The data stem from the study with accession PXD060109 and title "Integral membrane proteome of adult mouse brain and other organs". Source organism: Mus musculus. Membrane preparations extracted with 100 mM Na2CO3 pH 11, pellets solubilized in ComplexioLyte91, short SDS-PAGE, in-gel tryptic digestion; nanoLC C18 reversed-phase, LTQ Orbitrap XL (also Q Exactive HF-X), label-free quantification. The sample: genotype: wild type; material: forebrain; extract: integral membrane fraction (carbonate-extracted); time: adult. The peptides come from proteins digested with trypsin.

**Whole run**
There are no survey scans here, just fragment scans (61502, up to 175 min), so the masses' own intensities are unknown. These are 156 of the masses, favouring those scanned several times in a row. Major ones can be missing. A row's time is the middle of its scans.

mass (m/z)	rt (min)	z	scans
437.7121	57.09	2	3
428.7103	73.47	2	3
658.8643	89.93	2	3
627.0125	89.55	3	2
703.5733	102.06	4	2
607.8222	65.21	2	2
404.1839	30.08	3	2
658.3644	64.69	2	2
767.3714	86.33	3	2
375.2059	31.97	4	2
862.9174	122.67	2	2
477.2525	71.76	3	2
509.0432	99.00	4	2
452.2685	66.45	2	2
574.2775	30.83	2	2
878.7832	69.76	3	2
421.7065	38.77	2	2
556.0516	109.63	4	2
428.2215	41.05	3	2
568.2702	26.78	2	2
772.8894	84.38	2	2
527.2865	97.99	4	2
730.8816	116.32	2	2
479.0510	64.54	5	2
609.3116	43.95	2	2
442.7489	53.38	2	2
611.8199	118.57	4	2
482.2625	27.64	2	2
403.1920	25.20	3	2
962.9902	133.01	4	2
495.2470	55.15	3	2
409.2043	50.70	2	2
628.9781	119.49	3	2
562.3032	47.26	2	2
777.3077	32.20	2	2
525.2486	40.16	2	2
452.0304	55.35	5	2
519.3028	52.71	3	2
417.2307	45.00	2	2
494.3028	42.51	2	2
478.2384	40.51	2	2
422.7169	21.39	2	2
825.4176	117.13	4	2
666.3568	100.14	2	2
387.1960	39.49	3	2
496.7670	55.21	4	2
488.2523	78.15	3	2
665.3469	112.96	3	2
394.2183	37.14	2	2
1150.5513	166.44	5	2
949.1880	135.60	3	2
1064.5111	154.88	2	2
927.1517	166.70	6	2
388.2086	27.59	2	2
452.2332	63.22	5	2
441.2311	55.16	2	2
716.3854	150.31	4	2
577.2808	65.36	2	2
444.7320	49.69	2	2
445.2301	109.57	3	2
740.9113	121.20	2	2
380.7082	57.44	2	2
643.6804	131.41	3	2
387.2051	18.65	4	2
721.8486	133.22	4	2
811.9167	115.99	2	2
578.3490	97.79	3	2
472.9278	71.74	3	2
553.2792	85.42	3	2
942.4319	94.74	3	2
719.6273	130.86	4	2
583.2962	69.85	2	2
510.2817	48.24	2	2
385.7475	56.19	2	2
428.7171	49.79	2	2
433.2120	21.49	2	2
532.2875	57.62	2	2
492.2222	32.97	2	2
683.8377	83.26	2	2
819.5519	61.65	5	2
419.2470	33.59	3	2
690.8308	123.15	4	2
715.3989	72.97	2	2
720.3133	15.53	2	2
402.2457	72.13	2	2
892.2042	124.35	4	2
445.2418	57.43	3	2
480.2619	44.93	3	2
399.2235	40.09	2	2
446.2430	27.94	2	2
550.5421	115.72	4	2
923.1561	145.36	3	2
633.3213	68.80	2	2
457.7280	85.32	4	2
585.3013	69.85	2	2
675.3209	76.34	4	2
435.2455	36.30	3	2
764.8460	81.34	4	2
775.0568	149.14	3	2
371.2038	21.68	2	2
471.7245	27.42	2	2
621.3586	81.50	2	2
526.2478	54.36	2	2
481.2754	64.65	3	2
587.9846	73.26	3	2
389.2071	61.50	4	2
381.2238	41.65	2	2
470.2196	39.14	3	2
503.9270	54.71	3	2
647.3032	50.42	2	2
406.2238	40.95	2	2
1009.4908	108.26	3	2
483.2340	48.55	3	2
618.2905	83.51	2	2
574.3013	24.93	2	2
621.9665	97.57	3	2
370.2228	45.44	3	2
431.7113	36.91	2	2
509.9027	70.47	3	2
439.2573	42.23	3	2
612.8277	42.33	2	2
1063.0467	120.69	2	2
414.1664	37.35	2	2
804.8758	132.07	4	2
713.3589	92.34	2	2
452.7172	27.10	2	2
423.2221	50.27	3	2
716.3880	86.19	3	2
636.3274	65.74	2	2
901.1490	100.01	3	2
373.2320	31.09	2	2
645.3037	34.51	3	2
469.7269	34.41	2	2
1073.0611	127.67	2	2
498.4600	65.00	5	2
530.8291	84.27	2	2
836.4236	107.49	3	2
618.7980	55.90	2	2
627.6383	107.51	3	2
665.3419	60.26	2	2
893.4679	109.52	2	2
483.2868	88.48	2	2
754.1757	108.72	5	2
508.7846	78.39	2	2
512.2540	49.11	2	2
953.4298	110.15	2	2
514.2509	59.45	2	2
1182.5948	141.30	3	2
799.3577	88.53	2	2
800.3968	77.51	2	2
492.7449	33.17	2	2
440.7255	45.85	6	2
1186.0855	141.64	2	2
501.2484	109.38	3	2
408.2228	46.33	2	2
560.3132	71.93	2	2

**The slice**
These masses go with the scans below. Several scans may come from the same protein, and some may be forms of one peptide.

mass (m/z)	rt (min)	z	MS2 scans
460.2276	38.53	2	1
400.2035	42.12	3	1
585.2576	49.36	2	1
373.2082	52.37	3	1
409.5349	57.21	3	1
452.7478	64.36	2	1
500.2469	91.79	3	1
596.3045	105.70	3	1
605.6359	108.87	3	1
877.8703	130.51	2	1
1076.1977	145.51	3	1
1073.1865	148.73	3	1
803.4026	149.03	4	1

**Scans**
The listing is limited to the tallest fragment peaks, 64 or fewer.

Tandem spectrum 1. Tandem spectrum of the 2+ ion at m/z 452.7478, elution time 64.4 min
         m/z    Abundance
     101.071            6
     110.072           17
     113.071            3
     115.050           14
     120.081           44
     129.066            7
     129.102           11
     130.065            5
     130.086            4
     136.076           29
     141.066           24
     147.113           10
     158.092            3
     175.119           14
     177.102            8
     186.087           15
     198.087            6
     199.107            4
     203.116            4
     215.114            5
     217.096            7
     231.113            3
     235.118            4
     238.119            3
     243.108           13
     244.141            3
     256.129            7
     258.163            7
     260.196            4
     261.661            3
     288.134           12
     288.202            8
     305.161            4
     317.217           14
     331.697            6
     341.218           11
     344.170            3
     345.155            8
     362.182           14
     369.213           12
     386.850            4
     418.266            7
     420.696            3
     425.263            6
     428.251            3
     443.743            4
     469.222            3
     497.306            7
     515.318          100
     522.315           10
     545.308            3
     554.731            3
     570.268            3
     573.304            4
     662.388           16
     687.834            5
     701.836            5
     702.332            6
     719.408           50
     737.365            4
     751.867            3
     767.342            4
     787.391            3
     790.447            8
Assignment: GGAGFPTGLK
Confidence: confident
From: NADH dehydrogenase [ubiquinone] flavoprotein 1, mitochondrial (Ndufv1, Q91YT0)
Marked peaks:
- 515.318: y5
- 719.408: y7
- 120.081: imm(F)
- 662.388: y6
- 186.087: b3
- 115.050: b2
- 317.217: y3
- 243.108: b4
- 369.213: int. PTGL
- 129.102: y1-H2O
- 147.113: y1
- 790.447: y8
- 497.306: y5-H2O
- 418.266: y4
- 256.129: int. PTG
- 129.066: int. GA
- 258.163: y5++
- 101.071: int. GA-CO
- 331.697: y6++
- 215.114: a4
- 130.086: y1-NH3
- 199.107: int. PT
- 443.743: precursor-H2O++
- 260.196: y2
- 570.268: b7-H2O
- 158.092: a3
- 469.222: b6-H2O
- 238.119: int. PTG-H2O

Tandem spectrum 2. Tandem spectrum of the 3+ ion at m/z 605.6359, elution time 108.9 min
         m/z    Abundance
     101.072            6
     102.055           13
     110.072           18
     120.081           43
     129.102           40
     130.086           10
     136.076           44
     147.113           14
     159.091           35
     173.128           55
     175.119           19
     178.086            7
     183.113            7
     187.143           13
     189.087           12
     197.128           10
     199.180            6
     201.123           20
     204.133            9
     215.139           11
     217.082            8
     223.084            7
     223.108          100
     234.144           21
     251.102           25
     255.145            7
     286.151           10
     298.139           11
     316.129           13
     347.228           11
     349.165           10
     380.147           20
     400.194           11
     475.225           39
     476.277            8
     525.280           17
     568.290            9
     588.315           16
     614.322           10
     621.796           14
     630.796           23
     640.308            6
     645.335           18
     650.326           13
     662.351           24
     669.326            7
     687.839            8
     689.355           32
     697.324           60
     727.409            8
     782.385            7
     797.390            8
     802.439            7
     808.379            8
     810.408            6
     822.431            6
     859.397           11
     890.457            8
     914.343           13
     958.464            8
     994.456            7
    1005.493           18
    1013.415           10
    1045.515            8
Assignment: GDARPAEIDS(fo)LWEISK
Confidence: leaning
From: NADH dehydrogenase [ubiquinone] flavoprotein 1, mitochondrial (Ndufv1, Q91YT0), if the peptide is right
Marked peaks:
- 697.324: b7
- 129.102: y1-H2O
- 159.091: imm(W)
- 662.351: y5
- 234.144: y2
- 1005.493: y8
- 147.113: y1
- 102.055: imm(E)
- 400.194: b4
- 298.139: int. PAE
- 347.228: y3
- 130.086: y1-NH3
- 349.165: b7++
- 568.290: b6
- 890.457: y7
- 476.277: y4
- 669.326: a7
- 782.385: b14-H2O++
- 810.408: b8

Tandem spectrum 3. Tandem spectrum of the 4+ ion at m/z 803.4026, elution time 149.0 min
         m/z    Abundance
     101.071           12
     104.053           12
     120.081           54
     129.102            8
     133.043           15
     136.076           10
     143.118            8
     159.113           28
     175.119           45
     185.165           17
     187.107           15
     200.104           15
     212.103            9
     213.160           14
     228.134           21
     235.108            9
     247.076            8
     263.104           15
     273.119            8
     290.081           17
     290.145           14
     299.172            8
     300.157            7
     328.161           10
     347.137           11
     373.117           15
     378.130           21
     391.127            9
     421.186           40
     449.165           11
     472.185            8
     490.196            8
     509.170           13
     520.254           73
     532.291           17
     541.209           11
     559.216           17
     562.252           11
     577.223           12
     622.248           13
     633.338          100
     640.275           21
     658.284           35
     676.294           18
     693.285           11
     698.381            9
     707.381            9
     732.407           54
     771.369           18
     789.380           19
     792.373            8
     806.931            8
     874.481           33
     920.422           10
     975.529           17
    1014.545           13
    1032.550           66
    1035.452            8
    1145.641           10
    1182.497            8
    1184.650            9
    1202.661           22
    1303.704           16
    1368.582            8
Assignment: SVC(cam)ETVLMDFDALVQAQTGLGTAAVIVMDR
Confidence: confident
From: NADH dehydrogenase [ubiquinone] flavoprotein 1, mitochondrial (Ndufv1, Q91YT0)
Marked peaks:
- 633.338: y5
- 520.254: y4
- 1032.550: y10
- 120.081: imm(F)
- 732.407: y6
- 175.119: y1
- 421.186: y3
- 658.284: b6-H2O
- 874.481: y8
- 159.113: a2
- 1202.661: y12
- 228.134: int. VQ
- 378.130: int. DFD
- 789.380: b7
- 676.294: b6
- 771.369: b7-H2O
- 559.216: b5-H2O
- 290.081: int. C(cam)E
- 185.165: int. VL-CO
- 975.529: y9
- 1303.704: y13
- 263.104: int. DF
- 200.104: int. QA
- 373.117: int. C(cam)ET-H2O
- 187.107: b2
- 133.043: imm(C(cam))
- 213.160: int. VL
- 290.145: y2
- 509.170: int. MDFD
- 1014.545: y10-H2O
- 577.223: b5
- 104.053: imm(M)
- 101.071: imm(Q)
- 347.137: b3
- 449.165: int. DFDA
- 920.422: b8
- 1145.641: y11
- 328.161: int. QAQ
- 391.127: int. C(cam)ET
- 1184.650: y12-H2O
- 235.108: int. DF-CO
- 707.381: y14-H2O++
- 1368.582: b12
- 806.931: y16-H2O++
- 299.172: int. VQA
- 490.196: int. VC(cam)ET
- 1035.452: b9
- 247.076: int. MD
- 273.119: y2-NH3
- 300.157: int. DAL

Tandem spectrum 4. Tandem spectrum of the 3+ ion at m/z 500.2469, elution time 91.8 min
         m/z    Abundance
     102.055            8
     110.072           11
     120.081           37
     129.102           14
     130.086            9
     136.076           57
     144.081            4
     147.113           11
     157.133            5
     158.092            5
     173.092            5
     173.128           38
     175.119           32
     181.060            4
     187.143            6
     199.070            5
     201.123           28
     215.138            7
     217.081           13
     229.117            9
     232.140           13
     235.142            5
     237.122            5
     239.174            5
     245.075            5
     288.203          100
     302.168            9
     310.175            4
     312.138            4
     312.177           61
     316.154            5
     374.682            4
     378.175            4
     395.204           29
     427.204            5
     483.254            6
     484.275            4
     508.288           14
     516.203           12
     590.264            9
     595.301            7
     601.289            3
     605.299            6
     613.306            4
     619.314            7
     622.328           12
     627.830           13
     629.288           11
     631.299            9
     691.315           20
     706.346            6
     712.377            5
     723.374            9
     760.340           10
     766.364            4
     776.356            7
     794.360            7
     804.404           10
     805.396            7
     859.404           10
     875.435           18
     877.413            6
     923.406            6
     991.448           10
Assignment: DEDRIFTNLYGR
Confidence: confident
From: NADH dehydrogenase [ubiquinone] flavoprotein 1, mitochondrial (Ndufv1, Q91YT0)
Marked peaks:
- 136.076: imm(Y)
- 120.081: imm(F)
- 175.119: y1
- 395.204: y3
- 508.288: y4
- 232.140: y2
- 217.081: a2
- 627.830: y10++
- 622.328: y5
- 516.203: b4
- 629.288: b5
- 991.448: b8
- 859.404: b7-H2O
- 723.374: y6
- 102.055: imm(E)
- 776.356: b6
- 619.314: y10-NH3++
- 877.413: b7
- 706.346: y6-NH3
- 605.299: y5-NH3
- 158.092: y1-NH3
- 245.075: b2
- 378.175: y3-NH3
- 601.289: a5

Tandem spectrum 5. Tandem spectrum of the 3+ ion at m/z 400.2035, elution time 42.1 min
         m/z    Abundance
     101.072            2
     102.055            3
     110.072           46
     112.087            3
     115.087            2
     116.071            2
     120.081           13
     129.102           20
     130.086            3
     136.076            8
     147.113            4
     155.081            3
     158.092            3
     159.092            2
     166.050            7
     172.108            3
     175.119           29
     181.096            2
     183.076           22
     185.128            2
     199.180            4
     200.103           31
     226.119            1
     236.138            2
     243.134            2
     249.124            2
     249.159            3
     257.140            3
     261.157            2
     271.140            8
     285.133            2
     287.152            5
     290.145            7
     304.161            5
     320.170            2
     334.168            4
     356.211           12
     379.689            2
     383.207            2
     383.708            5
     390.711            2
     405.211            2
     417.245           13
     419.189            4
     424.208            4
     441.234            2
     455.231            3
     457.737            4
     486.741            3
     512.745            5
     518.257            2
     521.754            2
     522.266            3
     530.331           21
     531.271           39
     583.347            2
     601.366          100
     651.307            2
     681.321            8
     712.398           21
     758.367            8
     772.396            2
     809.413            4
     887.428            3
Assignment: HFRPELEDR
Confidence: confident
From: NADH dehydrogenase [ubiquinone] flavoprotein 1, mitochondrial (Ndufv1, Q91YT0)
Marked peaks:
- 110.072: imm(H)
- 531.271: y8++
- 175.119: y1
- 120.081: imm(F)
- 758.367: y6
- 290.145: y2
- 512.745: b8++
- 419.189: y3
- 334.168: b5++
- 424.208: b3-NH3
- 457.737: y7++
- 158.092: y1-NH3
- 102.055: imm(E)
- 455.231: b7++
- 522.266: y8-H2O++
- 112.087: imm(R-NH3)
- 257.140: a2
- 285.133: b2
- 379.689: y6++
- 441.234: b3
- 390.711: b6++

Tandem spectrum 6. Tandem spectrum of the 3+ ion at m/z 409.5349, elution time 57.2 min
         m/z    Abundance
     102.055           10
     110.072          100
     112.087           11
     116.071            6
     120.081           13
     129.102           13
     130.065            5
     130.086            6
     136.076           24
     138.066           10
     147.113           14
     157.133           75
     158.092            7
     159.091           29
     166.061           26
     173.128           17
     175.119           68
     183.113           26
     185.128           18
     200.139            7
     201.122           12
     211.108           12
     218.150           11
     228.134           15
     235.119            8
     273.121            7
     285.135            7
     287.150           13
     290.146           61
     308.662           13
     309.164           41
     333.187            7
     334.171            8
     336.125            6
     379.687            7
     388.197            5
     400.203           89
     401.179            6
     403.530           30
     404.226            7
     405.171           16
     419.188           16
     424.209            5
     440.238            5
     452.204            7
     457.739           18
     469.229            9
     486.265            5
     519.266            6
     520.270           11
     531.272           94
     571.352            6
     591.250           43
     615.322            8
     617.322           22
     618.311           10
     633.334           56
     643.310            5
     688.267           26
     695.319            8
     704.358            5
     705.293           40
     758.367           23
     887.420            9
Against scan 5, the neutral mass is about 27.99 Da heavier. Shared peaks include scan 5's y1, y2, y3, y6, y6++, y7++ and y8++. Moved by the same mass: that scan's b3 to 469.229.
Assignment: (fo)-HFRPELEDR
Confidence: fairly confident
From: NADH dehydrogenase [ubiquinone] flavoprotein 1, mitochondrial (Ndufv1, Q91YT0)
Marked peaks:
- 110.072: imm(H)
- 531.272: y8++
- 175.119: y1
- 290.146: y2
- 403.530: precursor-H2O+++
- 166.061: b1
- 758.367: y6
- 457.739: y7++
- 419.188: y3
- 120.081: imm(F)
- 112.087: imm(R-NH3)
- 138.066: a1
- 102.055: imm(E)
- 469.229: b3
- 235.119: b3++
- 695.319: b5
- 452.204: b3-NH3
- 379.687: y6++
- 158.092: y1-NH3
- 273.121: y2-NH3
- 285.135: a2
- 401.179: y3-H2O
- 643.310: y5-H2O

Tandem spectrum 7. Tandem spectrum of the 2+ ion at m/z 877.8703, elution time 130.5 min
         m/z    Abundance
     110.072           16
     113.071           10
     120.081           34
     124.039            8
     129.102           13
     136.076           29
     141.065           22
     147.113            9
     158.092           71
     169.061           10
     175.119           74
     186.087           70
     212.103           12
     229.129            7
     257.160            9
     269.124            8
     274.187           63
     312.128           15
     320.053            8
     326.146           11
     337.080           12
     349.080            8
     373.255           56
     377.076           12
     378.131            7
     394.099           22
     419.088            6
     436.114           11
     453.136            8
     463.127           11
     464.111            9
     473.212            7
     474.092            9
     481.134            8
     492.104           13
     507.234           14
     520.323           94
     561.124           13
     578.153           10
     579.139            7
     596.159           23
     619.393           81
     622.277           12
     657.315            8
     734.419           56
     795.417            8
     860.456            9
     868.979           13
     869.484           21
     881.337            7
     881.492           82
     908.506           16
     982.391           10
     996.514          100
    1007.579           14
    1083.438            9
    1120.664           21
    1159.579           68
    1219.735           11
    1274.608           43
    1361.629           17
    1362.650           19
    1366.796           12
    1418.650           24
Assignment: NAC(triox)GSDYDFDVFVVR
Confidence: fairly confident
From: NADH dehydrogenase [ubiquinone] flavoprotein 1, mitochondrial (Ndufv1, Q91YT0)
Marked peaks:
- 996.514: y8
- 520.323: y4
- 881.492: y7
- 619.393: y5
- 175.119: y1
- 158.092: a2
- 186.087: b2
- 1159.579: y9
- 274.187: y2
- 734.419: y6
- 373.255: y3
- 1274.608: y10
- 120.081: imm(F)
- 136.076: imm(Y)
- 1418.650: y12
- 596.159: b6
- 394.099: b4
- 1361.629: y11
- 337.080: b3
- 377.076: b4-NH3
- 463.127: b5-H2O
- 578.153: b6-H2O
- 169.061: b2-NH3
- 464.111: b5-NH3
- 257.160: y2-NH3
- 481.134: b5
- 320.053: b3-NH3
- 378.131: int. DFD
- 579.139: b6-NH3

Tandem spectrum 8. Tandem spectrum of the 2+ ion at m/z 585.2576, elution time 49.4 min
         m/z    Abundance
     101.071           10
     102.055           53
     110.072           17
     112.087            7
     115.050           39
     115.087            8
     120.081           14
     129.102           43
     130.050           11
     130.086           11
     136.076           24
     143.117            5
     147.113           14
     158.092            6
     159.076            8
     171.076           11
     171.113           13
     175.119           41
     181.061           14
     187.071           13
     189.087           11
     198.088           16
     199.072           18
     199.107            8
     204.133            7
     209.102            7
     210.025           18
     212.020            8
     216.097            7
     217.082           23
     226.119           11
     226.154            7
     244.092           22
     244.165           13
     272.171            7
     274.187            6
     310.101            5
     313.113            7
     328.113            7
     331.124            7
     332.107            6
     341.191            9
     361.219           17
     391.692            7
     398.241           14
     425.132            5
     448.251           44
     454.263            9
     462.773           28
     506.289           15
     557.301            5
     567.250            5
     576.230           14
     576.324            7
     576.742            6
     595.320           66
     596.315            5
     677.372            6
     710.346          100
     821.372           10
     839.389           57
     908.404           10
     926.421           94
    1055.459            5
Assignment: GGESEDFSSVR
Confidence: confident
From: Acyl-CoA-binding domain-containing protein 5 (Acbd5, Q5XG73)
Marked peaks:
- 710.346: y6
- 926.421: y8
- 595.320: y5
- 839.389: y7
- 102.055: imm(E)
- 448.251: y4
- 175.119: y1
- 115.050: b2
- 217.082: int. ES
- 244.092: b3
- 199.072: int. ES-H2O
- 361.219: y3
- 120.081: imm(F)
- 187.071: int. GE
- 189.087: int. ES-CO
- 908.404: y8-H2O
- 821.372: y7-H2O
- 159.076: int. GE-CO
- 216.097: a3
- 313.113: b4-H2O
- 331.124: b4
- 112.087: imm(R-NH3)
- 274.187: y2
- 158.092: y1-NH3
- 332.107: int. SED
- 576.742: precursor-NH3++
- 1055.459: y9

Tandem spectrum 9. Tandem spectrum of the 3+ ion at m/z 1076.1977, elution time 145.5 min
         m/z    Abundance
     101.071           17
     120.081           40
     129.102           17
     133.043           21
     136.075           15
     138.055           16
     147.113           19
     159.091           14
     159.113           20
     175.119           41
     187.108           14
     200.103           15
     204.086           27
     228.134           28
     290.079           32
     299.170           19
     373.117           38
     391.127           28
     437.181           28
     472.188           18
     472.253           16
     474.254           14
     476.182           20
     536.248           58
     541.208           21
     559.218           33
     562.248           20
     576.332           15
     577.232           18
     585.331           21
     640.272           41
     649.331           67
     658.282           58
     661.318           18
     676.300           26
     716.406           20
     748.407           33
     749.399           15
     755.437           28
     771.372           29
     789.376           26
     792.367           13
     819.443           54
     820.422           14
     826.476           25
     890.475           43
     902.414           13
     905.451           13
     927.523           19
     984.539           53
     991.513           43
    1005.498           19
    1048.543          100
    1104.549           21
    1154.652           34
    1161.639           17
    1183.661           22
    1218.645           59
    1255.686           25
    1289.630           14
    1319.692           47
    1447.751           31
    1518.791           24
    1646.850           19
Compared with scan 3, this peptide measures about 15.99 Da heavier. The peaks in common include scan 3's b2, b5, b6, b7 and y1. Shifted by that mass: scan 3's y3 to 437.181, y4 to 536.248, y5 to 649.331, y6 to 748.407, y8 to 890.475.
Assignment: SVC(cam)ETVLMDFDALVQAQTGLGTAAVIVM(ox)DR
Confidence: confident
From: NADH dehydrogenase [ubiquinone] flavoprotein 1, mitochondrial (Ndufv1, Q91YT0)
Marked peaks:
- 1048.543: y10
- 649.331: y5
- 1218.645: y12
- 658.282: b6-H2O
- 536.248: y4
- 819.443: y7
- 984.539: y10-CH4SO
- 1319.692: y13
- 890.475: y8
- 991.513: y9
- 175.119: y1
- 120.081: imm(F)
- 373.117: int. C(cam)ET-H2O
- 1154.652: y12-CH4SO
- 748.407: y6
- 559.218: b5-H2O
- 290.079: int. C(cam)E
- 1447.751: y14
- 771.372: b7-H2O
- 755.437: y7-CH4SO
- 391.127: int. C(cam)ET
- 228.134: int. VQ
- 437.181: y3
- 789.376: b7
- 676.300: b6
- 826.476: y8-CH4SO
- 1518.791: y15
- 133.043: imm(C(cam))
- 585.331: y5-CH4SO
- 159.113: a2
- 476.182: b4
- 1646.850: y16
- 927.523: y9-CH4SO
- 299.170: int. VQA
- 577.232: b5
- 1161.639: y11
- 101.071: imm(Q)
- 472.253: y4-CH4SO
- 200.103: int. QA
- 187.108: b2
- 902.414: b8-H2O

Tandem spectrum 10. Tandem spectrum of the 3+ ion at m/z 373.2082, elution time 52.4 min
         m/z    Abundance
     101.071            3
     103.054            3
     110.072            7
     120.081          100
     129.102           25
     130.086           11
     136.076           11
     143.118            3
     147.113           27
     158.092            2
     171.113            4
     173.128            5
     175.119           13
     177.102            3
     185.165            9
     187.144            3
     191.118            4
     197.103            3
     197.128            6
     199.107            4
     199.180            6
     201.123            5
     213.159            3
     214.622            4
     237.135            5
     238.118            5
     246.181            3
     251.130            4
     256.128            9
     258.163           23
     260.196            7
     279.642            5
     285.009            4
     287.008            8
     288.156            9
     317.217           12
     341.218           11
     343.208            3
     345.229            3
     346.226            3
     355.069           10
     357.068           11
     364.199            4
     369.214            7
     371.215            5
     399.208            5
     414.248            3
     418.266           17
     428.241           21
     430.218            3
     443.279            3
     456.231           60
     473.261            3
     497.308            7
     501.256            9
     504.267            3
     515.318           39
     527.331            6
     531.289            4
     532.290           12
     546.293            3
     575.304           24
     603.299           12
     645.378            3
Compared with scan 1, this peptide measures about 213.12 Da heavier. Recurring here: scan 1's y1, y2, y3, y4, y5 and y5++. Shifted by that mass: scan 1's b3 to 399.208 (b5 here), b4 to 456.231 (b6 here).
Assignment: GRGGAGFPTGLK
Confidence: confident
From: NADH dehydrogenase [ubiquinone] flavoprotein 1, mitochondrial (Ndufv1, Q91YT0)
Marked peaks:
- 120.081: imm(F)
- 456.231: b6
- 515.318: y5
- 147.113: y1
- 129.102: y1-H2O
- 575.304: a7
- 258.163: y5++
- 418.266: y4
- 603.299: b7
- 317.217: y3
- 130.086: y1-NH3
- 256.128: int. PTG
- 369.214: int. PTGL
- 497.308: y5-H2O
- 260.196: y2
- 201.123: y4-NH3++
- 371.215: a5
- 399.208: b5
- 238.118: int. PTG-H2O
- 171.113: int. GL
- 199.107: int. PT
- 197.103: b2-NH3
- 143.118: int. GL-CO

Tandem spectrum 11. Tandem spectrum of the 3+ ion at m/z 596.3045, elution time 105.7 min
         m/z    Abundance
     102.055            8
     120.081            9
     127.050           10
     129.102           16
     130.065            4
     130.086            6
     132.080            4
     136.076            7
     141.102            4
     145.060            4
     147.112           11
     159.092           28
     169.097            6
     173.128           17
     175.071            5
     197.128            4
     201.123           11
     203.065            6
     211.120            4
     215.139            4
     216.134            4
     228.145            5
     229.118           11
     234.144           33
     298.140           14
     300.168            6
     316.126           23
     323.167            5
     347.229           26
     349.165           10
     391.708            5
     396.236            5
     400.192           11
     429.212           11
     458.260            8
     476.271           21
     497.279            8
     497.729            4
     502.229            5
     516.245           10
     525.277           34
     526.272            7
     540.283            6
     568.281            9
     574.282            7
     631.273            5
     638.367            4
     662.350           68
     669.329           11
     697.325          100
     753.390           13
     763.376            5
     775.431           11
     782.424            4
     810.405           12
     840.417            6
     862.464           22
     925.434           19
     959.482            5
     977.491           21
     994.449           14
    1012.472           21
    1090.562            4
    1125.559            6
Assignment: GDARPAEIDSLWEISK
Confidence: confident
From: NADH dehydrogenase [ubiquinone] flavoprotein 1, mitochondrial (Ndufv1, Q91YT0)
Marked peaks:
- 697.325: b7
- 662.350: y5
- 234.144: y2
- 159.092: imm(W)
- 347.229: y3
- 316.126: int. WE
- 862.464: y7
- 977.491: y8
- 1012.472: b10
- 476.271: y4
- 925.434: b9
- 173.128: int. SL-CO
- 129.102: y1-H2O
- 994.449: b10-H2O
- 298.140: int. PAE
- 810.405: b8
- 147.112: y1
- 669.329: a7
- 400.192: b4
- 429.212: int. LWE
- 229.118: int. ID
- 201.123: int. SL
- 775.431: y6
- 516.245: int. SLWE
- 349.165: b7++
- 568.281: b6
- 102.055: imm(E)
- 458.260: y4-H2O
- 300.168: int. LW
- 203.065: int. DS
- 169.097: int. PA
- 1125.559: b11
- 130.086: y1-NH3
- 540.283: a6
- 323.167: y5-NH3++
- 959.482: y8-H2O
- 228.145: int. AR
- 175.071: int. DS-CO
- 396.236: int. ARPA
- 502.229: int. DSLW
- 1090.562: y9
- 141.102: int. PA-CO
- 497.729: b10-H2O++
- 216.134: y2-H2O
- 145.060: a2

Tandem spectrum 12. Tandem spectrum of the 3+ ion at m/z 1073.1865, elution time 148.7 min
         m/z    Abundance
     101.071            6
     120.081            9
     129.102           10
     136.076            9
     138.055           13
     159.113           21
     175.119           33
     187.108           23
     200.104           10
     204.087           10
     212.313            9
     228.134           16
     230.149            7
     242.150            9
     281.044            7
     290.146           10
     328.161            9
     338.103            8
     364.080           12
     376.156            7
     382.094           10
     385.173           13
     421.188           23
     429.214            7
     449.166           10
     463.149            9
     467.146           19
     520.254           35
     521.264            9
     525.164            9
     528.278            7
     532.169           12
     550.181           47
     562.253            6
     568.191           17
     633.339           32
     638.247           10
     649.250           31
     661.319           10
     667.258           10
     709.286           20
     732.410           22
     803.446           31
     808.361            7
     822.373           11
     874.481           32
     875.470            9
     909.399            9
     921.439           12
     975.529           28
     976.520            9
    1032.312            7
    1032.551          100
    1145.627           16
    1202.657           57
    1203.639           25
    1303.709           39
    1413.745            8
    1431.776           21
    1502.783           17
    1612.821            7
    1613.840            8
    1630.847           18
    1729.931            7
Relative to scan 9, this peptide measures about 9.03 Da lighter. Shared peaks include scan 9's b2 and y1. Shifted by that mass: scan 9's b4 to 467.146, b5 to 568.191, b6 to 667.258.
Assignment: SVC(triox)ETVLM(ox)DFDALVQAQTGLGTAAVIVMDR
Confidence: fairly confident
From: NADH dehydrogenase [ubiquinone] flavoprotein 1, mitochondrial (Ndufv1, Q91YT0)
Marked peaks:
- 1032.551: y10
- 1202.657: y12
- 550.181: b5-H2O
- 1303.709: y13
- 520.254: y4
- 175.119: y1
- 633.339: y5
- 874.481: y8
- 803.446: y7
- 649.250: b6-H2O
- 975.529: y9
- 187.108: b2
- 421.188: y3
- 732.410: y6
- 159.113: a2
- 1431.776: y14
- 467.146: b4
- 1630.847: y16
- 1502.783: y15
- 568.191: b5
- 1145.627: y11
- 228.134: int. VQ
- 364.080: int. C(triox)ET-H2O
- 290.146: y2
- 200.104: int. QA
- 667.258: b6
- 449.166: int. DFDA
- 382.094: int. C(triox)ET
- 328.161: int. QAQ
- 525.164: int. M(ox)DFD
- 242.150: int. AAV
- 120.081: imm(F)
- 338.103: b3
- 1613.840: y16-NH3
- 1413.745: y14-H2O
- 281.044: int. C(triox)E
- 1729.931: y17
- 1612.821: y16-H2O
- 376.156: int. LM(ox)D
- 101.071: imm(Q)

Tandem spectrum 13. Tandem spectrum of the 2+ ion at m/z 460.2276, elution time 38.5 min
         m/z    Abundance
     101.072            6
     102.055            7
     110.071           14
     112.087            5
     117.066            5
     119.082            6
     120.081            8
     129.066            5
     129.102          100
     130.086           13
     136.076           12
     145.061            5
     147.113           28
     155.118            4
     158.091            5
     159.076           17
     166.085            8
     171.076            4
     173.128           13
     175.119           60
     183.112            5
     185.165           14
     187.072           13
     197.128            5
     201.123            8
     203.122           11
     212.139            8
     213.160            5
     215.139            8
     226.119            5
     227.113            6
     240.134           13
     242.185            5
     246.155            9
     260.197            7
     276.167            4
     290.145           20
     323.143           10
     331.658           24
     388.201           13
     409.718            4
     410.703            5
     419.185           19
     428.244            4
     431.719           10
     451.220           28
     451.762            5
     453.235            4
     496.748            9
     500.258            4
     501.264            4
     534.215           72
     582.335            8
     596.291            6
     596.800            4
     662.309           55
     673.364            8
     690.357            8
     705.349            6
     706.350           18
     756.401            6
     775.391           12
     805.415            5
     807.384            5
Assignment: GSLKDEDR
Confidence: confident
From: NADH dehydrogenase [ubiquinone] flavoprotein 1, mitochondrial (Ndufv1, Q91YT0)
Marked peaks:
- 534.215: y4
- 175.119: y1
- 662.309: y5
- 451.220: precursor-H2O++
- 331.658: y5++
- 290.145: y2
- 419.185: y3
- 240.134: b3-H2O
- 388.201: y6++
- 173.128: int. SL-CO
- 775.391: y6
- 323.143: y5-NH3++
- 431.719: y7++
- 201.123: int. SL
- 102.055: imm(E)
- 158.091: y1-NH3
- 117.066: a2
- 112.087: imm(R-NH3)
- 145.061: b2
- 183.112: int. SL-H2O
- 242.185: int. LK
- 501.264: b5

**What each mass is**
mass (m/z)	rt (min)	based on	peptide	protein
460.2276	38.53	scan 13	GSLKDEDR	Ndufv1
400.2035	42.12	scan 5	HFRPELEDR	Ndufv1
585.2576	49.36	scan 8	GGESEDFSSVR	Acbd5
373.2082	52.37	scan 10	GRGGAGFPTGLK	Ndufv1
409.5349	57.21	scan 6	(fo)-HFRPELEDR	Ndufv1
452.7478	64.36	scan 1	GGAGFPTGLK	Ndufv1
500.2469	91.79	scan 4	DEDRIFTNLYGR	Ndufv1
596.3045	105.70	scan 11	GDARPAEIDSLWEISK	Ndufv1
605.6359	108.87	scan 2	GDARPAEIDS(fo)LWEISK (uncertain)	Ndufv1, if the peptide is right
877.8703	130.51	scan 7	NAC(triox)GSDYDFDVFVVR	Ndufv1
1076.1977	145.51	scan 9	SVC(cam)ETVLMDFDALVQAQTGLGTAAVIVM(ox)DR	Ndufv1
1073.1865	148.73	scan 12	SVC(triox)ETVLM(ox)DFDALVQAQTGLGTAAVIVMDR	Ndufv1
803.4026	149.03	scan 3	SVC(cam)ETVLMDFDALVQAQTGLGTAAVIVMDR	Ndufv1

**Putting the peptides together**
- Scans 1, 3, 4, 5, 6, 7, 9, 10, 11, 12 and 13: 8 peptides of NADH dehydrogenase [ubiquinone] flavoprotein 1, mitochondrial (Ndufv1, Q91YT0). These scans cover residues 33-48, 87-98, 185-199, 330-359, 402-417 and 441-449 of its 464 residues. Scan 2 may belong here too.